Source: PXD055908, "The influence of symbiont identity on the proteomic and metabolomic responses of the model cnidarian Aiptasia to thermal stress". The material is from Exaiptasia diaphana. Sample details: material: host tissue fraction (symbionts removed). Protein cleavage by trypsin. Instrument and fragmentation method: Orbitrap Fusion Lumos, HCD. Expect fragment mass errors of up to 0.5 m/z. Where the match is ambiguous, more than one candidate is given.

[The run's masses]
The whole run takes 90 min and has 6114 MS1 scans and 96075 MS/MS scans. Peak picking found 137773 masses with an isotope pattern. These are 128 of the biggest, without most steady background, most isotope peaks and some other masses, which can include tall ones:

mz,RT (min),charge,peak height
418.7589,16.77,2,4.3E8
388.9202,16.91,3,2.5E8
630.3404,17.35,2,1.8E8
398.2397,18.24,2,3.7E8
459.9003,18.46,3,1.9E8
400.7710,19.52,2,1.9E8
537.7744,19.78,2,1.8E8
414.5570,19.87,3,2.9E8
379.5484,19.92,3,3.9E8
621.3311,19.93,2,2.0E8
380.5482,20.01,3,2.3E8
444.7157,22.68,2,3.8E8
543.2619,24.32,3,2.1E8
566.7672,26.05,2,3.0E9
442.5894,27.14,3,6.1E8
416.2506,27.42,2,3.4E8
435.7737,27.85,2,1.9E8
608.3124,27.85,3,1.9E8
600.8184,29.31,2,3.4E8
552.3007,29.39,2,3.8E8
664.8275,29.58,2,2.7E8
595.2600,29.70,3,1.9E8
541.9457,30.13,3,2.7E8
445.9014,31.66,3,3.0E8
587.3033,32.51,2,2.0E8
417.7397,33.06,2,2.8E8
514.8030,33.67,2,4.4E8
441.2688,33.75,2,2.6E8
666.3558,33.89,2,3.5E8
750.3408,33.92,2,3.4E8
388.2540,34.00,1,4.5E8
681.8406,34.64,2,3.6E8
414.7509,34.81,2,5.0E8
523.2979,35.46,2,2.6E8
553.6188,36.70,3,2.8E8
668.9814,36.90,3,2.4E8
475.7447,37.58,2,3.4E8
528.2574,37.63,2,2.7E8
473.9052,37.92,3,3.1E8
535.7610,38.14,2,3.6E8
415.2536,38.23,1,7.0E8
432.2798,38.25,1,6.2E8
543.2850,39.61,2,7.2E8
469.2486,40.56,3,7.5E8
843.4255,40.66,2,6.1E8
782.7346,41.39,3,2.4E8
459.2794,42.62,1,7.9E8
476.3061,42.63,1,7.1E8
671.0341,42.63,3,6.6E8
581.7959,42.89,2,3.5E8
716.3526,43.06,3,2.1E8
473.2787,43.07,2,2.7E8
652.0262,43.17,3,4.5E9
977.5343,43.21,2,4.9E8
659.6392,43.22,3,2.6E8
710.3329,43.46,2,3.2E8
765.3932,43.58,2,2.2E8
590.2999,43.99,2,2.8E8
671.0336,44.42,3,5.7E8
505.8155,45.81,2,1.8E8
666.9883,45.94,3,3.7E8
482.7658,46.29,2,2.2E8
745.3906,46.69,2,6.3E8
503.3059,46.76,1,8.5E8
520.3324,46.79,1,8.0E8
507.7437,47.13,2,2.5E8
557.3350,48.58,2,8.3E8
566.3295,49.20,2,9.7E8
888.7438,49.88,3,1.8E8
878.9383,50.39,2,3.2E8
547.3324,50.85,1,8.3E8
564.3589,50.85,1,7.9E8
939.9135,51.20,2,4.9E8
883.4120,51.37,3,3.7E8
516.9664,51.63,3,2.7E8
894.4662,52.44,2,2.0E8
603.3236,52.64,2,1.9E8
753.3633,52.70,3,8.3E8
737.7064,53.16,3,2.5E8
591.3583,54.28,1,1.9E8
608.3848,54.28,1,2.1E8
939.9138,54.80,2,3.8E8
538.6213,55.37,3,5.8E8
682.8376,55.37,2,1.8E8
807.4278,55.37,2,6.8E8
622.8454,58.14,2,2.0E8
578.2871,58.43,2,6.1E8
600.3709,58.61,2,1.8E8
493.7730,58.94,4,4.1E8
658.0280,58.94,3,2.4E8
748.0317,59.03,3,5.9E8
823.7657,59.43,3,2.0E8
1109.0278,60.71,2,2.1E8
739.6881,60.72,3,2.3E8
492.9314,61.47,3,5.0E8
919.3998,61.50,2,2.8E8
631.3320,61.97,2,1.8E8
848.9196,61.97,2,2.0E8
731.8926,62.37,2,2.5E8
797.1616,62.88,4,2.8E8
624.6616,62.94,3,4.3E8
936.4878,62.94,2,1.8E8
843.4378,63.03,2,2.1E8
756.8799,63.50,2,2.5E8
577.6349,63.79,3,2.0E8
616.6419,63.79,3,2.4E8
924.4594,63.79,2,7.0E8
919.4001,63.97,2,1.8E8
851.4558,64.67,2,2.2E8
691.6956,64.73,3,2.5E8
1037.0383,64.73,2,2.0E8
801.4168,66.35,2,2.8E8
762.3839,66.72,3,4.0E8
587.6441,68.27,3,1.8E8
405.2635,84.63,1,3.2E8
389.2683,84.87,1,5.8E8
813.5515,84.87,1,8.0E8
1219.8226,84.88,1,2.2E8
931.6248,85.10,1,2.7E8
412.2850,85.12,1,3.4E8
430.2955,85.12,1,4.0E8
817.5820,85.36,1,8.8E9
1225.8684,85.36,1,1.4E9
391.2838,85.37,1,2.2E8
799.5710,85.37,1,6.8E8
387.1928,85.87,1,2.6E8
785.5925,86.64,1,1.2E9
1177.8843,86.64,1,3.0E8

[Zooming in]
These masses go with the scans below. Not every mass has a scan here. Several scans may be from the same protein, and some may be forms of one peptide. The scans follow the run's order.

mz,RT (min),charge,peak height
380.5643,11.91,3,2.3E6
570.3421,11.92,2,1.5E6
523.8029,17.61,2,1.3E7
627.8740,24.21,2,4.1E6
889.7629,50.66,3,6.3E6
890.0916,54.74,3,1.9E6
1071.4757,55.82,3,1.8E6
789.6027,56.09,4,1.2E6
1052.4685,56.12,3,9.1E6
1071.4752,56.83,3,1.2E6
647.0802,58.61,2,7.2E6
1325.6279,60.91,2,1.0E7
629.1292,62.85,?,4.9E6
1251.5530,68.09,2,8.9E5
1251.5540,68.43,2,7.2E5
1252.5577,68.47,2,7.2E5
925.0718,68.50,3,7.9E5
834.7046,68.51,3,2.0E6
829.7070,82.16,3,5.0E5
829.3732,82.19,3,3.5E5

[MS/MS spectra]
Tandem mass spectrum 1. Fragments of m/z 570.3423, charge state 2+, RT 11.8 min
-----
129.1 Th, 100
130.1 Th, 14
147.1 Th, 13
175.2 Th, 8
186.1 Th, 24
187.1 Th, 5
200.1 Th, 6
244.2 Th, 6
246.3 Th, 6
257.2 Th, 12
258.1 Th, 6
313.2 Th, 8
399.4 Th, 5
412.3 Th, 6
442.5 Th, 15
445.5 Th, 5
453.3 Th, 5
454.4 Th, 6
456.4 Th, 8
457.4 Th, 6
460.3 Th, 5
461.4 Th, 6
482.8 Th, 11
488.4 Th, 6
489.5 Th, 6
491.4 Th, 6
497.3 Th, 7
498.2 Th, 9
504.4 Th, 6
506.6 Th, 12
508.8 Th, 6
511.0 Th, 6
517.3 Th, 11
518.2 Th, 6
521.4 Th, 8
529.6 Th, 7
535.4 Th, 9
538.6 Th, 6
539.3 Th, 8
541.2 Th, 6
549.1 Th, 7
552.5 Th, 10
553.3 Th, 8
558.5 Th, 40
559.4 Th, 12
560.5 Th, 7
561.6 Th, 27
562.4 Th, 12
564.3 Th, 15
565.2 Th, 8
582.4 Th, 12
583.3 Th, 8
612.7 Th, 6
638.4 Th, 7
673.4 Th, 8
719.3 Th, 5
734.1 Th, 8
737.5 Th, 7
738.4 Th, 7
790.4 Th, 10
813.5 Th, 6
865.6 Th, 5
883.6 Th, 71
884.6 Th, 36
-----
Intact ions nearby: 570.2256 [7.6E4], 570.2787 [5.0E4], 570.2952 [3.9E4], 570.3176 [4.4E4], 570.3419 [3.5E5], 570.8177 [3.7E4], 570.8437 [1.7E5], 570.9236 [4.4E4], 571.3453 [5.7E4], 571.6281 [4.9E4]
Peptide matches:
#1 AGKPIDPSKVK	near certain
Fragment annotation: b2 129.1; y1 147.1; y2 246.3; b3 257.2; y8++ 442.5; y4 461.4; y9++ 506.6; y5 558.5; y5 isotope 559.4; precursor-H2O++ 561.6; b6-H2O 564.3; b6 582.4; y6 673.4; y8-H2O 865.6; y8 883.6; y8 isotope 884.6

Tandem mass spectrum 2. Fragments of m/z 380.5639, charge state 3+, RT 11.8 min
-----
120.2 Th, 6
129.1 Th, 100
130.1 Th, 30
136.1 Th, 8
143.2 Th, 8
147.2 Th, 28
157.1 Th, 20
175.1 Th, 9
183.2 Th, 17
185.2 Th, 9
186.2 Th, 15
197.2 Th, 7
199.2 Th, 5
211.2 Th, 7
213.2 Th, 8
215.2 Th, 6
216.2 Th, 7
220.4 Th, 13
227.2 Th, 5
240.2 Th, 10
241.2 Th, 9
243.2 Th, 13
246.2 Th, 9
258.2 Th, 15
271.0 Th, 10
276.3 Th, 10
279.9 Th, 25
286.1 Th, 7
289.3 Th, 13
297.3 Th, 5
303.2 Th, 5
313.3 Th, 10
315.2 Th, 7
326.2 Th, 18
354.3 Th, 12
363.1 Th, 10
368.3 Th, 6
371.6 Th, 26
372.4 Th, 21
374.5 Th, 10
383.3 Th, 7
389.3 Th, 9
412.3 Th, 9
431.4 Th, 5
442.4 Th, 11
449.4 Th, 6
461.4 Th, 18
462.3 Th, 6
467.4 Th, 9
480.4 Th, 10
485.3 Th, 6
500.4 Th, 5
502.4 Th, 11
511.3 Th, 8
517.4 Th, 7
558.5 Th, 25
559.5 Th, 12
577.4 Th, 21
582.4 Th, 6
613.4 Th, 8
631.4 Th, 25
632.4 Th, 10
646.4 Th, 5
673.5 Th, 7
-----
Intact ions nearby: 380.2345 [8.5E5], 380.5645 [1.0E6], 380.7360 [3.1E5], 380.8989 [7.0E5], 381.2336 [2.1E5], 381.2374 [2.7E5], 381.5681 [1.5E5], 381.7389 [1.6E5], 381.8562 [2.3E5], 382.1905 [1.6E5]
Same neutral mass as scan 1, in a different charge state and at about the same time. Recurring here: scan 1's b6, y1, y2, y4, y5, y6 and y8++.
Peptide matches:
#1 AGKPIDPSKVK	near certain
Fragment annotation: y1 147.2; b3-NH3 240.2; y2 246.2; y5++ 279.9; b4 354.3; y8++ 442.4; b5-H2O 449.4; y4 461.4; y4 isotope 462.3; b5 467.4; y5 558.5; y5 isotope 559.5; b6 582.4; y6 673.5

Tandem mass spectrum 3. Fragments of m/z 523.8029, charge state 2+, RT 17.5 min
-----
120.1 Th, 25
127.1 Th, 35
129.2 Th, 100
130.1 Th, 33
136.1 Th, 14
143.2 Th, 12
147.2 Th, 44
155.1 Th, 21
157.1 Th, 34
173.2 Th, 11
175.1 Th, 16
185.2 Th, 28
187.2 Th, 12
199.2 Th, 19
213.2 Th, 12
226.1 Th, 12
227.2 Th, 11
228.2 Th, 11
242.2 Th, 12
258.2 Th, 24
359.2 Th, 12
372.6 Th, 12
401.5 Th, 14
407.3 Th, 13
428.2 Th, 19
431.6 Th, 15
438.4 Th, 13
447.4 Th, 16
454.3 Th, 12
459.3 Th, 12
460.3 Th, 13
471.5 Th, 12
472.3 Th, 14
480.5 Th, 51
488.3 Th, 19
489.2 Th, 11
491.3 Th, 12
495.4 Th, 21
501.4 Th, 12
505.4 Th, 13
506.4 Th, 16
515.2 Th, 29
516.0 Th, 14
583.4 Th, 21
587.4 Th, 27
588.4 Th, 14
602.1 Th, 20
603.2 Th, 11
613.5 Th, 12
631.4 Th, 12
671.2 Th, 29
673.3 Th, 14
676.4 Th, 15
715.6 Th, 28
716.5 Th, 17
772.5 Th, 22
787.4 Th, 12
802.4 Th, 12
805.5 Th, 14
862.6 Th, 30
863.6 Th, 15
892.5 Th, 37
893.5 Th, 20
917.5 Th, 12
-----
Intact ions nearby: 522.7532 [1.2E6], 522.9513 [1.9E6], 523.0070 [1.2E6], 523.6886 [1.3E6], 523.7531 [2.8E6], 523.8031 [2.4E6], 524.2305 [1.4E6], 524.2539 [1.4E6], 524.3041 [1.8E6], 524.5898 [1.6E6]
Peptide matches:
#1 SPFKVNVQK	near certain
Fragment annotation: immonium F 120.1; y1-H2O 129.2; y1 147.2; a2 157.1; b2 185.2; y2-NH3 258.2; b4 460.3; y8++ 480.5; y4 488.3; y5 587.4; b6 673.3; y6 715.6; y6 isotope 716.5; b7 772.5; y7 862.6; y7 isotope 863.6

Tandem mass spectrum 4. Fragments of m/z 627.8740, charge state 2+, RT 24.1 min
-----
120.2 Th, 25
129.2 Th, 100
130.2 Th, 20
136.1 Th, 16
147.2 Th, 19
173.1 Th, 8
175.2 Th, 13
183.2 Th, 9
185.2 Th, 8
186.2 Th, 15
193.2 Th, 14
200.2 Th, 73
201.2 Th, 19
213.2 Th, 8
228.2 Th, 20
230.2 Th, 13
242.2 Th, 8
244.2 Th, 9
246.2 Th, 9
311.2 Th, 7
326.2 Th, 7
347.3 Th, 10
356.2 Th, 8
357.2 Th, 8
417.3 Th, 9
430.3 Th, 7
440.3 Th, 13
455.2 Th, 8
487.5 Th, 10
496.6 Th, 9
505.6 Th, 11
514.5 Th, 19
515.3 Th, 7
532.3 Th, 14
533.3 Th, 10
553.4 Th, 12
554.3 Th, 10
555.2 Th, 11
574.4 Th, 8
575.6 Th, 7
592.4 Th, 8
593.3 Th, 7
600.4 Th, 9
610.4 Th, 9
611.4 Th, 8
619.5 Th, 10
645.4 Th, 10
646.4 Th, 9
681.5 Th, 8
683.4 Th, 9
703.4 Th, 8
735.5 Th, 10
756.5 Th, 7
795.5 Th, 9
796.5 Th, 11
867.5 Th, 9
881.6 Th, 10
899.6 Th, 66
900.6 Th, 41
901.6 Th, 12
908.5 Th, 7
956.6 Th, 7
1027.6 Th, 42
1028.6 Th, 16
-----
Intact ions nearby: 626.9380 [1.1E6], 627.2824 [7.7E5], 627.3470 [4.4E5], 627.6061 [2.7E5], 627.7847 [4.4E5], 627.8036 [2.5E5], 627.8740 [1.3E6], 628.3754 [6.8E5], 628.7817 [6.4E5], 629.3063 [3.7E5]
Peptide matches:
#1 [Carbamidomethyl]-GLKPVENITVK	likely
Fragment annotation: y1-H2O 129.2; y1 147.2; a2 200.2; b2 228.2; y2 246.2; y3 347.3; b3 356.2; b9++ or y9-H2O++ 505.6; y9++ 514.5; y5 574.4; b6 681.5; y6 703.4; b7 795.5; y8-H2O 881.6; y8 899.6; y8 isotope 900.6; b8 908.5; y9 1027.6; y9 isotope 1028.6

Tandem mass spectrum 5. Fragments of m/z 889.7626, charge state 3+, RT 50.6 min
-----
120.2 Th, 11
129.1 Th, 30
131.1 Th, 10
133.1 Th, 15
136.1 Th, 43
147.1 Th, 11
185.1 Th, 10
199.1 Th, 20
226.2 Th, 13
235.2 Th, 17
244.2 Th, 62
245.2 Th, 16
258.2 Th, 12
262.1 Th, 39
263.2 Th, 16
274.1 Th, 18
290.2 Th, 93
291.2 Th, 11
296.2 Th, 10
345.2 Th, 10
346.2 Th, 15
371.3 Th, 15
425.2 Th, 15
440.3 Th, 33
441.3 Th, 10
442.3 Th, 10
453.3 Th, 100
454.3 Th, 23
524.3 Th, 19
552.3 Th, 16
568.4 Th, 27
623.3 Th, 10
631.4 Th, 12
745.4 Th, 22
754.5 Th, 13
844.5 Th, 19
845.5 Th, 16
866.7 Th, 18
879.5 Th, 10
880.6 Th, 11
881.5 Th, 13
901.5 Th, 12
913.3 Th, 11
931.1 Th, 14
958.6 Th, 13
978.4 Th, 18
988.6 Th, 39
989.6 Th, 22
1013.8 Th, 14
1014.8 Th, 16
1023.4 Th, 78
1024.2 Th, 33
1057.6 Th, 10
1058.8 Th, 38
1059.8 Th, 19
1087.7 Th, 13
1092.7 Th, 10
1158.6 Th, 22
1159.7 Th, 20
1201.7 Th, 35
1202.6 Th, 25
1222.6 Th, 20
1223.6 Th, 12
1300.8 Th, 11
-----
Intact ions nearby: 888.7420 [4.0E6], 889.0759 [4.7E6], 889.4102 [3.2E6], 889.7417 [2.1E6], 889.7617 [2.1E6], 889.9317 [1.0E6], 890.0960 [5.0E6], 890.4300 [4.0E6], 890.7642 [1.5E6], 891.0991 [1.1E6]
Peptide matches:
#1 C[Carbamidomethyl]EYVAPSEGPYNVNVSFADKPVPK	near certain
Fragment annotation: immonium F 120.2; y1-H2O 129.1; a1 133.1; immonium Y 136.1; y1 147.1; y2-H2O 226.2; y2 244.2; a2 262.1; b2 290.2; a3 425.2; y4 440.3; y4 isotope 441.3; b3 453.3; b3 isotope 454.3; b4 552.3; y5 568.4; b5 623.3; y7 754.5; y16++ 866.7; y8 901.5; y17++ 931.1; y9 988.6; y9 isotope 989.6; y19++ 1023.4; y20++ 1058.8; y10 1087.7; y11 1201.7; y11 isotope 1202.6; y12 1300.8

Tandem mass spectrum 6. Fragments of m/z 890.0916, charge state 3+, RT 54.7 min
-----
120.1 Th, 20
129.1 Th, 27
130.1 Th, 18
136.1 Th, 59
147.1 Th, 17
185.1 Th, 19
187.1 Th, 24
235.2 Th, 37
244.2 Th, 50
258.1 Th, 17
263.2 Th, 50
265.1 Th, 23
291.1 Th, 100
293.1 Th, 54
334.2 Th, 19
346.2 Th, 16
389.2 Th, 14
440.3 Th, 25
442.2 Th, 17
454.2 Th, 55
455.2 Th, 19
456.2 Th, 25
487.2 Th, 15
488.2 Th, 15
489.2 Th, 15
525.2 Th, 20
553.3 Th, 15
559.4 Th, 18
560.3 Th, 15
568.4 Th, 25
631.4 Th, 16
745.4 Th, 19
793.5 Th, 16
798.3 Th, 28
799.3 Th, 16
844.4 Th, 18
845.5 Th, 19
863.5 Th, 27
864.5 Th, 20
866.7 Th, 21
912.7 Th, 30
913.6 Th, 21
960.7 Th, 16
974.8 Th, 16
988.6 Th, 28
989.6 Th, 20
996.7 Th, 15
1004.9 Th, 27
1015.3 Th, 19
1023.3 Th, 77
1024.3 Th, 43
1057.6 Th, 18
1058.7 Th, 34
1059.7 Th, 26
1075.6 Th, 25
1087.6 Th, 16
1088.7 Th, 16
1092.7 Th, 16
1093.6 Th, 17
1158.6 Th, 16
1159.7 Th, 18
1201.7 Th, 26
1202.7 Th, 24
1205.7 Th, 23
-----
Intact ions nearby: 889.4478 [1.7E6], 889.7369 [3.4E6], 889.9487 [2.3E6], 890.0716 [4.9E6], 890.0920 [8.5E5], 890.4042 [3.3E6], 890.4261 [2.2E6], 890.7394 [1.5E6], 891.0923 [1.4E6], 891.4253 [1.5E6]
Peptide matches: unknown

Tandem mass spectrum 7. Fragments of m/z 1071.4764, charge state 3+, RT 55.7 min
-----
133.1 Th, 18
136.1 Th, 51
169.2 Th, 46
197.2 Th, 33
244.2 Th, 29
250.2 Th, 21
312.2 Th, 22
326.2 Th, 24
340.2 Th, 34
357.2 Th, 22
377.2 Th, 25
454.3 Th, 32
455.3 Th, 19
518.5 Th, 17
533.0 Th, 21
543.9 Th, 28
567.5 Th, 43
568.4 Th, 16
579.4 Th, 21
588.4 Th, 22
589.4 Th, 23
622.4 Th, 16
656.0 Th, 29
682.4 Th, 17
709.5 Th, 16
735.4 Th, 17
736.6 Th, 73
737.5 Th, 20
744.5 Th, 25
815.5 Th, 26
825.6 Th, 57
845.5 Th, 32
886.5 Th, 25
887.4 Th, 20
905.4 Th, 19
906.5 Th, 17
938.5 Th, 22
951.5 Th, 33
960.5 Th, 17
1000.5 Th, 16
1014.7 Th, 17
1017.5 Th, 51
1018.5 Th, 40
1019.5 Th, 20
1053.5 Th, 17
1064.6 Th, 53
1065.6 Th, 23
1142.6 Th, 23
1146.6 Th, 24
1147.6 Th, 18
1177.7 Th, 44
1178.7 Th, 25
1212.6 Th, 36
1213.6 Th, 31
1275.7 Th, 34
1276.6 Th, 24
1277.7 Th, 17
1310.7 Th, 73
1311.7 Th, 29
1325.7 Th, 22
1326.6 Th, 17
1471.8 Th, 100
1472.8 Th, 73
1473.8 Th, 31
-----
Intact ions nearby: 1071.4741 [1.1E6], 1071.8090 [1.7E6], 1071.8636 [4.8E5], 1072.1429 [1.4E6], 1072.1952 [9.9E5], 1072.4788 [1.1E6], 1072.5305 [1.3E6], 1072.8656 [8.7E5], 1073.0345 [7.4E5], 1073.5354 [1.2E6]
Peptide matches:
#1 LTC[Carbamidomethyl]TDNGDGTC[Carbamidomethyl]AVNYVPVEEGDYDIH[Carbamidomethyl]IK	toss-up
Fragment annotation: immonium Y 136.1; b2-H2O 197.2; b3-H2O 357.2; y3 454.3; b10++ 518.5; y4 567.5; y4 isotope 568.4; y5 682.4; y12++ 736.6; y6 845.5; y7 960.5; y8 1017.5; y8 isotope 1018.5; y9 1146.6; y9 isotope 1147.6; y10 1275.7; y10 isotope 1276.6; y12 1471.8; y12 isotope 1472.8

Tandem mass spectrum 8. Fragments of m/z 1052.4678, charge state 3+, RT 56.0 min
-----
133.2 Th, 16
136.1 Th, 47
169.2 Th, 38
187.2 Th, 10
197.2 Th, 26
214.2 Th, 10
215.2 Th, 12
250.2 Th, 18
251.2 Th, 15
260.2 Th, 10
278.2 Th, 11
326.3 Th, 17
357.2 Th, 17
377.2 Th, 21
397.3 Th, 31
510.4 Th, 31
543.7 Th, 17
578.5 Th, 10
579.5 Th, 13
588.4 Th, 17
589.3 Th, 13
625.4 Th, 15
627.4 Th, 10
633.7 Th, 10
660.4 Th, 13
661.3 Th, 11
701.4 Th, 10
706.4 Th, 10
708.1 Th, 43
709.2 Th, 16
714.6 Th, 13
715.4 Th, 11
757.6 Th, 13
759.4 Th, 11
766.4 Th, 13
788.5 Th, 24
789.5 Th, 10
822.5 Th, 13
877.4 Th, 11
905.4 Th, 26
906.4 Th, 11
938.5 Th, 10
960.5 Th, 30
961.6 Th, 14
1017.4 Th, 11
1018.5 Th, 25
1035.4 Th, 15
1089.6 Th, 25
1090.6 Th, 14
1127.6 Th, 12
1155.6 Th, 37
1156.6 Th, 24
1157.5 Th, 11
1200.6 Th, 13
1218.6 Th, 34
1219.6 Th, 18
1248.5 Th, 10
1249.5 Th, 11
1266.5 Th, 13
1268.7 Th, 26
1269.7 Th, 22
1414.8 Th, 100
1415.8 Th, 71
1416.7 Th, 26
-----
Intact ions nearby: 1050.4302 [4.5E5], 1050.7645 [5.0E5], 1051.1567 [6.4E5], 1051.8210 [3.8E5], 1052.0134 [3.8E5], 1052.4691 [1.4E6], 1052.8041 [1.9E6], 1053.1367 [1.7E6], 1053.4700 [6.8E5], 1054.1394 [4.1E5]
Peptide matches:
#1 LTC[Carbamidomethyl]TDNGDGTC[Carbamidomethyl]AVNYVPVEEGDYDIHIK	near certain
Fragment annotation: immonium Y 136.1; a2 187.2; b2-H2O 197.2; b2 215.2; y2 260.2; b3-H2O 357.2; y3 397.3; y4 510.4; y5 625.4; y12++ or y18+++ 708.1; y13++ 757.6; y6 788.5; y6 isotope 789.5; b8 877.4; y8 960.5; y8 isotope 961.6; b10-H2O 1017.4; b10-NH3 1018.5; b10 1035.4; y9 1089.6; y9 isotope 1090.6; y10-H2O 1200.6; y10 1218.6; y10 isotope 1219.6; b12-H2O 1248.5; b12-NH3 1249.5; b12 1266.5; y12 1414.8; y12 isotope 1415.8

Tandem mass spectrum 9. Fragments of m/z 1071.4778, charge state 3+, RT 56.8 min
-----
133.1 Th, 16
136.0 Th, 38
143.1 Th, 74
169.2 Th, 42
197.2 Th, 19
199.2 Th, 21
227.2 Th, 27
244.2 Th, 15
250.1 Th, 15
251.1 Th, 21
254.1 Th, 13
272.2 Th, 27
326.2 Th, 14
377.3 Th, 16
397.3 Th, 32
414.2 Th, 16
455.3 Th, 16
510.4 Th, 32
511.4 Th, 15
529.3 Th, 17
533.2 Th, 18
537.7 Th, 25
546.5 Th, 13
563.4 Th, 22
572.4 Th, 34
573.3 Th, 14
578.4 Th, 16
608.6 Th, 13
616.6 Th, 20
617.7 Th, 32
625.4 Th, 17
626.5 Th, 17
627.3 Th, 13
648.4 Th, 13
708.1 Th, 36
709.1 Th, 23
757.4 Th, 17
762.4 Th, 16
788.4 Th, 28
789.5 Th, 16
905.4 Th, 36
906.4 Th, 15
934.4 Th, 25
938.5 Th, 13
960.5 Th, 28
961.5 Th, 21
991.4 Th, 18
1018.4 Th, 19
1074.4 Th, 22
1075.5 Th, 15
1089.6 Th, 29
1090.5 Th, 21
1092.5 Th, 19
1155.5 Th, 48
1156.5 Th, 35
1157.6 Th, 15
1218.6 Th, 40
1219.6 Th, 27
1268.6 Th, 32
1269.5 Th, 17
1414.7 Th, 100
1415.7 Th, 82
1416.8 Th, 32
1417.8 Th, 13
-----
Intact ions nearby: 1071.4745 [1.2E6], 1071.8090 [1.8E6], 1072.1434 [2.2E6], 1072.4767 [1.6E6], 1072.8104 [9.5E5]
Relative to scan 8, this peptide measures about 57.03 Da heavier. Shared peaks include scan 8's y4, y5, y6, y8, y9, y10, y12 and y13++. Shifted by that mass: that scan's b2 to 272.2, b8 to 934.4, b10 to 1092.5.
Peptide matches:
#1 [Carbamidomethyl]-LTC[Carbamidomethyl]TDNGDGTC[Carbamidomethyl]AVNYVPVEEGDYDIHIK	likely
Fragment annotation: immonium Y 136.0; a1 143.1; y3++ 199.2; a2 244.2; b2-H2O 254.1; b2 272.2; y3 397.3; b3-H2O 414.2; y4 510.4; b4 533.2; y5 625.4; b5 648.4; y12++ or y18+++ 708.1; y13++ 757.4; b6 762.4; y6 788.4; y6 isotope 789.5; b8 934.4; y8 960.5; y8 isotope 961.5; b9 991.4; b10-H2O 1074.4; y9 1089.6; y9 isotope 1090.5; b10 1092.5; b21++ 1155.5; y10 1218.6; y10 isotope 1219.6; y12 1414.7; y12 isotope 1415.7

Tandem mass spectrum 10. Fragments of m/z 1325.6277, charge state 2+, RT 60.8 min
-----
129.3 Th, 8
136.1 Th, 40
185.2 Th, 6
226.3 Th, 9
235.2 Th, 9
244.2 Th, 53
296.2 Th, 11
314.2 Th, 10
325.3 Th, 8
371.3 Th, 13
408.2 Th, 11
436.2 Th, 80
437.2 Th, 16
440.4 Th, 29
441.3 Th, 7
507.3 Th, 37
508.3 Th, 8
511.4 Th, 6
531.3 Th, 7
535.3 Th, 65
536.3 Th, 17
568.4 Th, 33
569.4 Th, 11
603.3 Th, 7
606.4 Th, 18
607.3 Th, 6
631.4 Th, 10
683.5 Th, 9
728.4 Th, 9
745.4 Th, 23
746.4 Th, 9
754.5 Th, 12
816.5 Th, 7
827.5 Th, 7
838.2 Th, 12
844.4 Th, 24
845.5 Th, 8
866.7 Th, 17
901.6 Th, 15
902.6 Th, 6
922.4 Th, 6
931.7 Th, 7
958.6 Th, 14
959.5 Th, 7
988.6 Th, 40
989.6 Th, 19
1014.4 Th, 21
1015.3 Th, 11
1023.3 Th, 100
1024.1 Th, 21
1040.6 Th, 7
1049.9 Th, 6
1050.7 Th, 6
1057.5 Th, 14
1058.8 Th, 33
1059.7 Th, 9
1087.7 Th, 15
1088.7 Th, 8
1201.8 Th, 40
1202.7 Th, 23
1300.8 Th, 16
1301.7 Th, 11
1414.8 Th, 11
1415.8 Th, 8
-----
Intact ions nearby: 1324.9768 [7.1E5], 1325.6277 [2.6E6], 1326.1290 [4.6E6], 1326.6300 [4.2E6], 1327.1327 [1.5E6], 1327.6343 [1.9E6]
Against scan 5, this peptide measures about 17.03 Da lighter. Recurring here: scan 5's y8, y9, y10, y11, y12, y16++, y19++ and y20++. Shifted by that mass: scan 5's b3 to 436.2, b4 to 535.3, b5 to 606.4.
Peptide matches:
#1 C[Pyro-carbamidomethyl]EYVAPSEGPYNVNVSFADKPVPK	likely
Fragment annotation: y1-H2O 129.3; immonium Y 136.1; y2-H2O 226.3; y2 244.2; y3-H2O 325.3; a3 408.2; b3 436.2; b3 isotope 437.2; y4 440.4; y4 isotope 441.3; a4 507.3; b4 535.3; b4 isotope 536.3; y5 568.4; y5 isotope 569.4; b5 606.4; b5 isotope 607.3; y6 683.5; y7 754.5; y15++ 838.2; y16++ 866.7; y8 901.6; y8 isotope 902.6; b9-H2O 958.6; b9-H2O isotope 959.5; y9 988.6; y9 isotope 989.6; y19++ 1023.3; y20++ 1058.8; y10 1087.7; y10 isotope 1088.7; y11 1201.8; y11 isotope 1202.7; y12 1300.8; y12 isotope 1301.7; y13 1414.8; y13 isotope 1415.8

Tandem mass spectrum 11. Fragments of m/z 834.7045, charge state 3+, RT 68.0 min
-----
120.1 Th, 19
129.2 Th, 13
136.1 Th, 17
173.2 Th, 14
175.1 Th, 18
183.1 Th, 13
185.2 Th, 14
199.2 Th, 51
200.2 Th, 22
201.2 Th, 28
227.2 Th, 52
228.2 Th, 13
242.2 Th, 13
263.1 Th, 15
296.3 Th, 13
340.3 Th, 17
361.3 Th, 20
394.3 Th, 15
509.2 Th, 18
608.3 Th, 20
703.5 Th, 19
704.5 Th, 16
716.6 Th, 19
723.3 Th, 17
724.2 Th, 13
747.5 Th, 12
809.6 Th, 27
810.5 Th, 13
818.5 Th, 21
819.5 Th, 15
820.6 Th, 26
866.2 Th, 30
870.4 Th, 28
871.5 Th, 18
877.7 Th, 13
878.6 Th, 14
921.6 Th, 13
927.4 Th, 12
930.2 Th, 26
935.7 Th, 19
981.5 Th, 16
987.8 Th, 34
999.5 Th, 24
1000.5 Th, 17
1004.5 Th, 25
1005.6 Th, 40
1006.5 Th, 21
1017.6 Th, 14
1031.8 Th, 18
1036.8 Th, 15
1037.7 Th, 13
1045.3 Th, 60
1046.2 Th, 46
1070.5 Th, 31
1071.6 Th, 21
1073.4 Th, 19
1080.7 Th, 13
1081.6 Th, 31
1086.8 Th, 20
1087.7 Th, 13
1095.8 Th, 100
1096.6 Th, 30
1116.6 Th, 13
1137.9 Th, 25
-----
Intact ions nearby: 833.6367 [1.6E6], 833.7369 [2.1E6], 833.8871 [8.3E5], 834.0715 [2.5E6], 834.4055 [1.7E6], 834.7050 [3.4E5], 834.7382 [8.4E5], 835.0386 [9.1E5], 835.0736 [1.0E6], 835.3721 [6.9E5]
Peptide matches:
#1 AQGDGLETATIDM[Oxidation]LAEFDVDC[Carbamidomethyl]SK	very likely
Fragment annotation: immonium F 120.1; y1-H2O or b3++ 129.2; b2-NH3 183.1; y3 394.3; y4 509.2; y5 608.3; y6 723.3; y15++ 866.2; y7 870.4; y7 isotope 871.5; b10-NH3 927.4; y8 999.5; y8 isotope 1000.5; y9 1070.5; y9 isotope 1071.6

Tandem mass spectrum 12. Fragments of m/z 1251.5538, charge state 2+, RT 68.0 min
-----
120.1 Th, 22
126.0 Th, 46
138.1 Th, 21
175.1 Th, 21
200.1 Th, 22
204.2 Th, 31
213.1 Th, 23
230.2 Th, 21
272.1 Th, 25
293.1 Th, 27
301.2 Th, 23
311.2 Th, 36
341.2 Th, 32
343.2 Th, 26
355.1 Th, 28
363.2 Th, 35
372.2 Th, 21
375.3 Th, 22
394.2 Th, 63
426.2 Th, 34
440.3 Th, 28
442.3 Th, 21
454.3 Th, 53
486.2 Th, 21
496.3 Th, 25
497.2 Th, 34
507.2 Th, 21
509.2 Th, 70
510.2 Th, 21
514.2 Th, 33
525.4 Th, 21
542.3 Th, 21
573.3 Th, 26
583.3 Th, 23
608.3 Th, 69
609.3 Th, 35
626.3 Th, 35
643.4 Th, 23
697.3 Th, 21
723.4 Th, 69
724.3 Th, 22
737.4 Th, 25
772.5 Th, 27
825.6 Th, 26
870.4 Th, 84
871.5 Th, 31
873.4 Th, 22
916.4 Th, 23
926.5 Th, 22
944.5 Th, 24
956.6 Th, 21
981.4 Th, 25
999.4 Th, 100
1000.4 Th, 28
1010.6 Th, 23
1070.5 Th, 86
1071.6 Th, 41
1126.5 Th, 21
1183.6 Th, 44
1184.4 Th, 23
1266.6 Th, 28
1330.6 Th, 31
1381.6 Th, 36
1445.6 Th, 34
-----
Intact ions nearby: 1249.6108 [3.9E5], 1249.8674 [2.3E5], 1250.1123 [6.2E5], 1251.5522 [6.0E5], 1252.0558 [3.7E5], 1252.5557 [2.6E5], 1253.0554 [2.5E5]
Same neutral mass as scan 11, at another charge and at about the same time. Recurring here: scan 11's y3, y4, y5, y6, y7, y8 and y9.
Peptide matches:
#1 AQGDGLETATIDM[Oxidation]LAEFDVDC[Carbamidomethyl]SK	near certain
Fragment annotation: immonium F 120.1; b2 200.1; b4-NH3 355.1; b4 372.2; y3 394.2; y4 509.2; y4 isotope 510.2; a6 514.2; b6 542.3; y5 608.3; y5 isotope 609.3; a7 643.4; y6 723.4; y6 isotope 724.3; b8 772.5; y7 870.4; y7 isotope 871.5; a10 or y16++ 916.4; b10-H2O 926.5; b10 944.5; y8-H2O or y17++ 981.4; y8 999.4; y8 isotope 1000.4; y9 1070.5; y9 isotope 1071.6; y10 1183.6; y10 isotope 1184.4; y11 1330.6; y12 1445.6

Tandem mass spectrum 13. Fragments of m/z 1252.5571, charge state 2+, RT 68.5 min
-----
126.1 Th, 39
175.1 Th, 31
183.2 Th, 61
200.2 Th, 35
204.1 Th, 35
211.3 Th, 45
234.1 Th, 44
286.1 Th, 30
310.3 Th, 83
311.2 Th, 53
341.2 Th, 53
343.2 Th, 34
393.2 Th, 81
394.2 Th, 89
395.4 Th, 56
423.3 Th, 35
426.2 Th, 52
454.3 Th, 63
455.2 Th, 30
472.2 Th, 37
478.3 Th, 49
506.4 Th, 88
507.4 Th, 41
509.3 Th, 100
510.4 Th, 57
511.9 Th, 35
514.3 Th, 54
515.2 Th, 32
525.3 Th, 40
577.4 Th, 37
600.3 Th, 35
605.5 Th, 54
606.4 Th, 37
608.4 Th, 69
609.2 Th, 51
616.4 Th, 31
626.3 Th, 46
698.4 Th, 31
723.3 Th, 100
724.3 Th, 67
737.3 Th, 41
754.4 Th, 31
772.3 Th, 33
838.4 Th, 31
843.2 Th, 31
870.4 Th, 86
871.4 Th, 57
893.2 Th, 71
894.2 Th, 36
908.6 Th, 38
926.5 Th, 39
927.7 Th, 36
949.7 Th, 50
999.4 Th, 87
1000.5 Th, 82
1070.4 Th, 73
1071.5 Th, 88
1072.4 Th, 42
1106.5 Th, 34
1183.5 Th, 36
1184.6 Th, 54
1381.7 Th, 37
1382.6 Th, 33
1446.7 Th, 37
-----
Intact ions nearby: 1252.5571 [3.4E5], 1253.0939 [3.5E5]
Peptide matches:
#1 AQGDGLETATIDM[Oxidation]LAEFDVDC[Carbamidomethyl]SK with an M+2 precursor	near certain
Fragment annotation: b2 200.2; y2 234.1; y3 394.2; y4 509.3; b6-NH3 525.3; y5 608.4; y6 723.3; b8-H2O 754.4; b8 772.3; y7 870.4; y7 isotope 871.4; b10-H2O 926.5; y8 999.4; y9 1070.4; y10 1183.5

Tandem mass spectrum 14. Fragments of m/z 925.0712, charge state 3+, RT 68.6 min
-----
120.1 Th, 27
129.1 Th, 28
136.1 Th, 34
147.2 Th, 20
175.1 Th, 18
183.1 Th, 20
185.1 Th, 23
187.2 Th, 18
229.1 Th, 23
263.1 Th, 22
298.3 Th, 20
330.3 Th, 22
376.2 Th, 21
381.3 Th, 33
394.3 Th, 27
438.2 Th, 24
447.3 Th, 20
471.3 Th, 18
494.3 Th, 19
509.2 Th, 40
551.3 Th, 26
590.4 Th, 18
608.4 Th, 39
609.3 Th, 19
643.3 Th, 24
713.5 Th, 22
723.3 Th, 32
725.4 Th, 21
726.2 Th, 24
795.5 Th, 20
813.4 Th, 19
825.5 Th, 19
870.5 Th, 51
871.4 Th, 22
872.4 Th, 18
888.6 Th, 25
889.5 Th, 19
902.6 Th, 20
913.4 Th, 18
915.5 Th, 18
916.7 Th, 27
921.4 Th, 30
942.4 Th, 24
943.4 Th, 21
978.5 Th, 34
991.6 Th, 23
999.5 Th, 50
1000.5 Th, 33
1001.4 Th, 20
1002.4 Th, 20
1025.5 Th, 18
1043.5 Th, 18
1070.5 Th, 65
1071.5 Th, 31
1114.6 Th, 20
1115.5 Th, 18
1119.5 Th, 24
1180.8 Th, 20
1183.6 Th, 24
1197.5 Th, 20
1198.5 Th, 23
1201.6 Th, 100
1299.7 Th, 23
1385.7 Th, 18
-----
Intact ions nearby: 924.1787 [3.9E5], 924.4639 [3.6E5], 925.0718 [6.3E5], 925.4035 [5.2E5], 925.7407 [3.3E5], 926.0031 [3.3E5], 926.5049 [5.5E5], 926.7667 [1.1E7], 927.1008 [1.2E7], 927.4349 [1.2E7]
Compared with scan 12, the neutral mass is about 271.10 Da heavier. Recurring here: scan 12's y3, y4, y5, y6, y7, y8, y9 and y10. Shifted by that mass: that scan's b2 to 471.3 (b4 here), b4 to 643.3 (b6 here), b6 to 813.4 (b8 here), b8 to 1043.5 (b10 here).
Peptide matches:
#1 C[Pyro-carbamidomethyl]KAQGDGLETATIDM[Oxidation]LAEFDVDC[Carbamidomethyl]SK	likely
Fragment annotation: immonium F 120.1; y1-H2O 129.1; y1 147.2; y3-H2O 376.2; y3 394.3; b4 471.3; y4 509.2; y5-H2O 590.4; y5 608.4; y5 isotope 609.3; b6 643.3; b14-H2O++ 713.5; y6 723.3; b8 813.4; y7 870.5; y7 isotope 871.4; y16++ 916.7; b9 942.4; y8 999.5; y8 isotope 1000.5; b10-H2O 1025.5; b10 1043.5; y9 1070.5; y9 isotope 1071.5; b11 or y20-H2O++ 1114.6; y10 1183.6; b12-H2O 1197.5

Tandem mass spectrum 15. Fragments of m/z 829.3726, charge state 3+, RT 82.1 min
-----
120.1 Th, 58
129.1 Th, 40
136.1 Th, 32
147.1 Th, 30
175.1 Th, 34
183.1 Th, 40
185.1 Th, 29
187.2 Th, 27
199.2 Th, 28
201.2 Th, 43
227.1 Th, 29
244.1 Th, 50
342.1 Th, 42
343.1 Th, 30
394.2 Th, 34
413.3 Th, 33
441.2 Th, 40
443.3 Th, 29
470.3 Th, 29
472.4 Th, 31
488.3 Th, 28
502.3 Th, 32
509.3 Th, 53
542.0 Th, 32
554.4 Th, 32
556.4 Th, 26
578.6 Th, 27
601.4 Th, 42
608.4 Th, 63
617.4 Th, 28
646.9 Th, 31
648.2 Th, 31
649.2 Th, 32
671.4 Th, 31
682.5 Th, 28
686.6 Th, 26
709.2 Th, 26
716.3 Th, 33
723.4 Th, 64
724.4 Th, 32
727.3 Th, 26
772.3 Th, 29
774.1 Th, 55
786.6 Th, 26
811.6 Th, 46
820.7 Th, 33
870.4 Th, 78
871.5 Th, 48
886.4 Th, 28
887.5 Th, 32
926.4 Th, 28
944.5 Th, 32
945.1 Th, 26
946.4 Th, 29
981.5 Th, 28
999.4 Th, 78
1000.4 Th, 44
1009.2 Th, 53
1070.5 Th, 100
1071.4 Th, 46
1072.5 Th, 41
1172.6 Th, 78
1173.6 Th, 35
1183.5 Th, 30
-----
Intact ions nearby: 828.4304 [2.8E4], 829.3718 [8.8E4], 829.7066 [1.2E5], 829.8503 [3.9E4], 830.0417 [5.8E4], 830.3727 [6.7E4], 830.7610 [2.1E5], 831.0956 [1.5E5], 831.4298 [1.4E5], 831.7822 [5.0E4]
Compared with scan 11, the neutral mass is about 16.00 Da lighter. The peaks in common include scan 11's y3, y4, y5, y6, y7, y8 and y9.
Peptide matches:
#1 AQGDGLETATIDMLAEFDVDC[Carbamidomethyl]SK	near certain
Fragment annotation: immonium F 120.1; y1 147.1; y3 394.2; y4 509.3; y5 608.4; b7 671.4; b14++ 709.2; y6 723.4; y6 isotope 724.4; b8 or y13++ 772.3; y7 870.4; y7 isotope 871.5; b10-H2O 926.4; b10 944.5; y8 999.4; y8 isotope 1000.4; y9 1070.5; y9 isotope 1071.4; b12 1172.6; b12 isotope 1173.6; y10 1183.5

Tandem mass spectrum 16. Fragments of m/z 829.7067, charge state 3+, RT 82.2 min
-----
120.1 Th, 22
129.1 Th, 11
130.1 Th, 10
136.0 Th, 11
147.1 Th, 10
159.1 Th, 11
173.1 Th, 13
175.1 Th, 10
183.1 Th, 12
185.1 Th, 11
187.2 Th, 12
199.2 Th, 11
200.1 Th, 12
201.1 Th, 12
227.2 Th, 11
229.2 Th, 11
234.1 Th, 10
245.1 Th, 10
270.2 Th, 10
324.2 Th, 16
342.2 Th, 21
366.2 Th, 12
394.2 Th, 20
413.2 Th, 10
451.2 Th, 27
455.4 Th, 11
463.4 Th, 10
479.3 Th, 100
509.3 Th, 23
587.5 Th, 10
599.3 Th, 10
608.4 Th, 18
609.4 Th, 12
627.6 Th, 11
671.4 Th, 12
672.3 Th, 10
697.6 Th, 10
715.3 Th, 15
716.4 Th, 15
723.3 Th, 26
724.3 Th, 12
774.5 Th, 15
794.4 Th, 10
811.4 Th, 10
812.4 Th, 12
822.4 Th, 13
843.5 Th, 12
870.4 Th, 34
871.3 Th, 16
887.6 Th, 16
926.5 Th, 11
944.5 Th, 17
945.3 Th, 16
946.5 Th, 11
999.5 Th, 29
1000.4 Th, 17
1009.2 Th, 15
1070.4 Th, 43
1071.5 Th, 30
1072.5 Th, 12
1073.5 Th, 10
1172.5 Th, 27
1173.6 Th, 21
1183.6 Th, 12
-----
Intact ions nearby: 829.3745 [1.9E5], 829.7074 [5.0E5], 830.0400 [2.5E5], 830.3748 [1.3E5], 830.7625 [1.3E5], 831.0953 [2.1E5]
Peptide matches:
#1 AQGDGLETATIDMLAEFDVDC[Carbamidomethyl]SK with an M+1 precursor	near certain
Fragment annotation: immonium F 120.1; y1 147.1; b2-NH3 183.1; b2 200.1; a3 229.2; y2 234.1; y3 394.2; y4 509.3; y5 608.4; b7 671.4; y12++ 715.3; y6 723.3; y6 isotope 724.3; y14++ 822.4; b9 843.5; y7 870.4; y7 isotope 871.3; b10-H2O 926.5; b10 944.5; y8 999.5; y8 isotope 1000.4; y9 1070.4; y9 isotope 1071.5; b12 1172.5; b12 isotope 1173.6; y10 1183.6

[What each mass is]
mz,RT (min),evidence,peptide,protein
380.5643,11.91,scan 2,AGKPIDPSKVK,Calponin-homology (CH) domain-containing protein (A0A913WYH0)
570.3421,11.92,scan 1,AGKPIDPSKVK,Calponin-homology (CH) domain-containing protein (A0A913WYH0)
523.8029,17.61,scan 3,SPFKVNVQK,Calponin-homology (CH) domain-containing protein (A0A913WYH0)
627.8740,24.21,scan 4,[Carbamidomethyl]-GLKPVENITVK (uncertain),"Calponin-homology (CH) domain-containing protein (A0A913WYH0), if the peptide is right"
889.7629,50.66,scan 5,C[Carbamidomethyl]EYVAPSEGPYNVNVSFADKPVPK,Calponin-homology (CH) domain-containing protein (A0A913WYH0)
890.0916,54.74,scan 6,unknown,-
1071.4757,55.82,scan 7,LTC[Carbamidomethyl]TDNGDGTC[Carbamidomethyl]AVNYVPVEEGDYDIH[Carbamidomethyl]IK (only a guess),"Calponin-homology (CH) domain-containing protein (A0A913WYH0), if the peptide is right"
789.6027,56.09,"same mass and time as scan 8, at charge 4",LTC[Carbamidomethyl]TDNGDGTC[Carbamidomethyl]AVNYVPVEEGDYDIHIK,Calponin-homology (CH) domain-containing protein (A0A913WYH0)
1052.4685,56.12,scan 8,LTC[Carbamidomethyl]TDNGDGTC[Carbamidomethyl]AVNYVPVEEGDYDIHIK,Calponin-homology (CH) domain-containing protein (A0A913WYH0)
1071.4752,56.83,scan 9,[Carbamidomethyl]-LTC[Carbamidomethyl]TDNGDGTC[Carbamidomethyl]AVNYVPVEEGDYDIHIK (uncertain),"Calponin-homology (CH) domain-containing protein (A0A913WYH0), if the peptide is right"
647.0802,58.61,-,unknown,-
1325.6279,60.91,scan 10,C[Pyro-carbamidomethyl]EYVAPSEGPYNVNVSFADKPVPK (uncertain),"Calponin-homology (CH) domain-containing protein (A0A913WYH0), if the peptide is right"
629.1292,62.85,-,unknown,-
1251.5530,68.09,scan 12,AQGDGLETATIDM[Oxidation]LAEFDVDC[Carbamidomethyl]SK,Calponin-homology (CH) domain-containing protein (A0A913WYH0)
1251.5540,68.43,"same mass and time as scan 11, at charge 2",AQGDGLETATIDM[Oxidation]LAEFDVDC[Carbamidomethyl]SK,Calponin-homology (CH) domain-containing protein (A0A913WYH0)
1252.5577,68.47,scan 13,AQGDGLETATIDM[Oxidation]LAEFDVDC[Carbamidomethyl]SK with an M+2 precursor,Calponin-homology (CH) domain-containing protein (A0A913WYH0)
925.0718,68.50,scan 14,C[Pyro-carbamidomethyl]KAQGDGLETATIDM[Oxidation]LAEFDVDC[Carbamidomethyl]SK (uncertain),"Calponin-homology (CH) domain-containing protein (A0A913WYH0), if the peptide is right"
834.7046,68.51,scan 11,AQGDGLETATIDM[Oxidation]LAEFDVDC[Carbamidomethyl]SK,Calponin-homology (CH) domain-containing protein (A0A913WYH0)
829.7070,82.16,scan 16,AQGDGLETATIDMLAEFDVDC[Carbamidomethyl]SK with an M+1 precursor,Calponin-homology (CH) domain-containing protein (A0A913WYH0)
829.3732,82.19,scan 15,AQGDGLETATIDMLAEFDVDC[Carbamidomethyl]SK,Calponin-homology (CH) domain-containing protein (A0A913WYH0)

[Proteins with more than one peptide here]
- Scans 1, 2, 3, 5, 8, 11, 12, 13, 15 and 16: 5 peptides of Calponin-homology (CH) domain-containing protein (A0A913WYH0). These scans cover residues 1310-1342, 1351-1373, 1486-1513 and 1528-1538 of its 3233 residues. Scans 4, 7, 9, 10 and 14 may belong here too.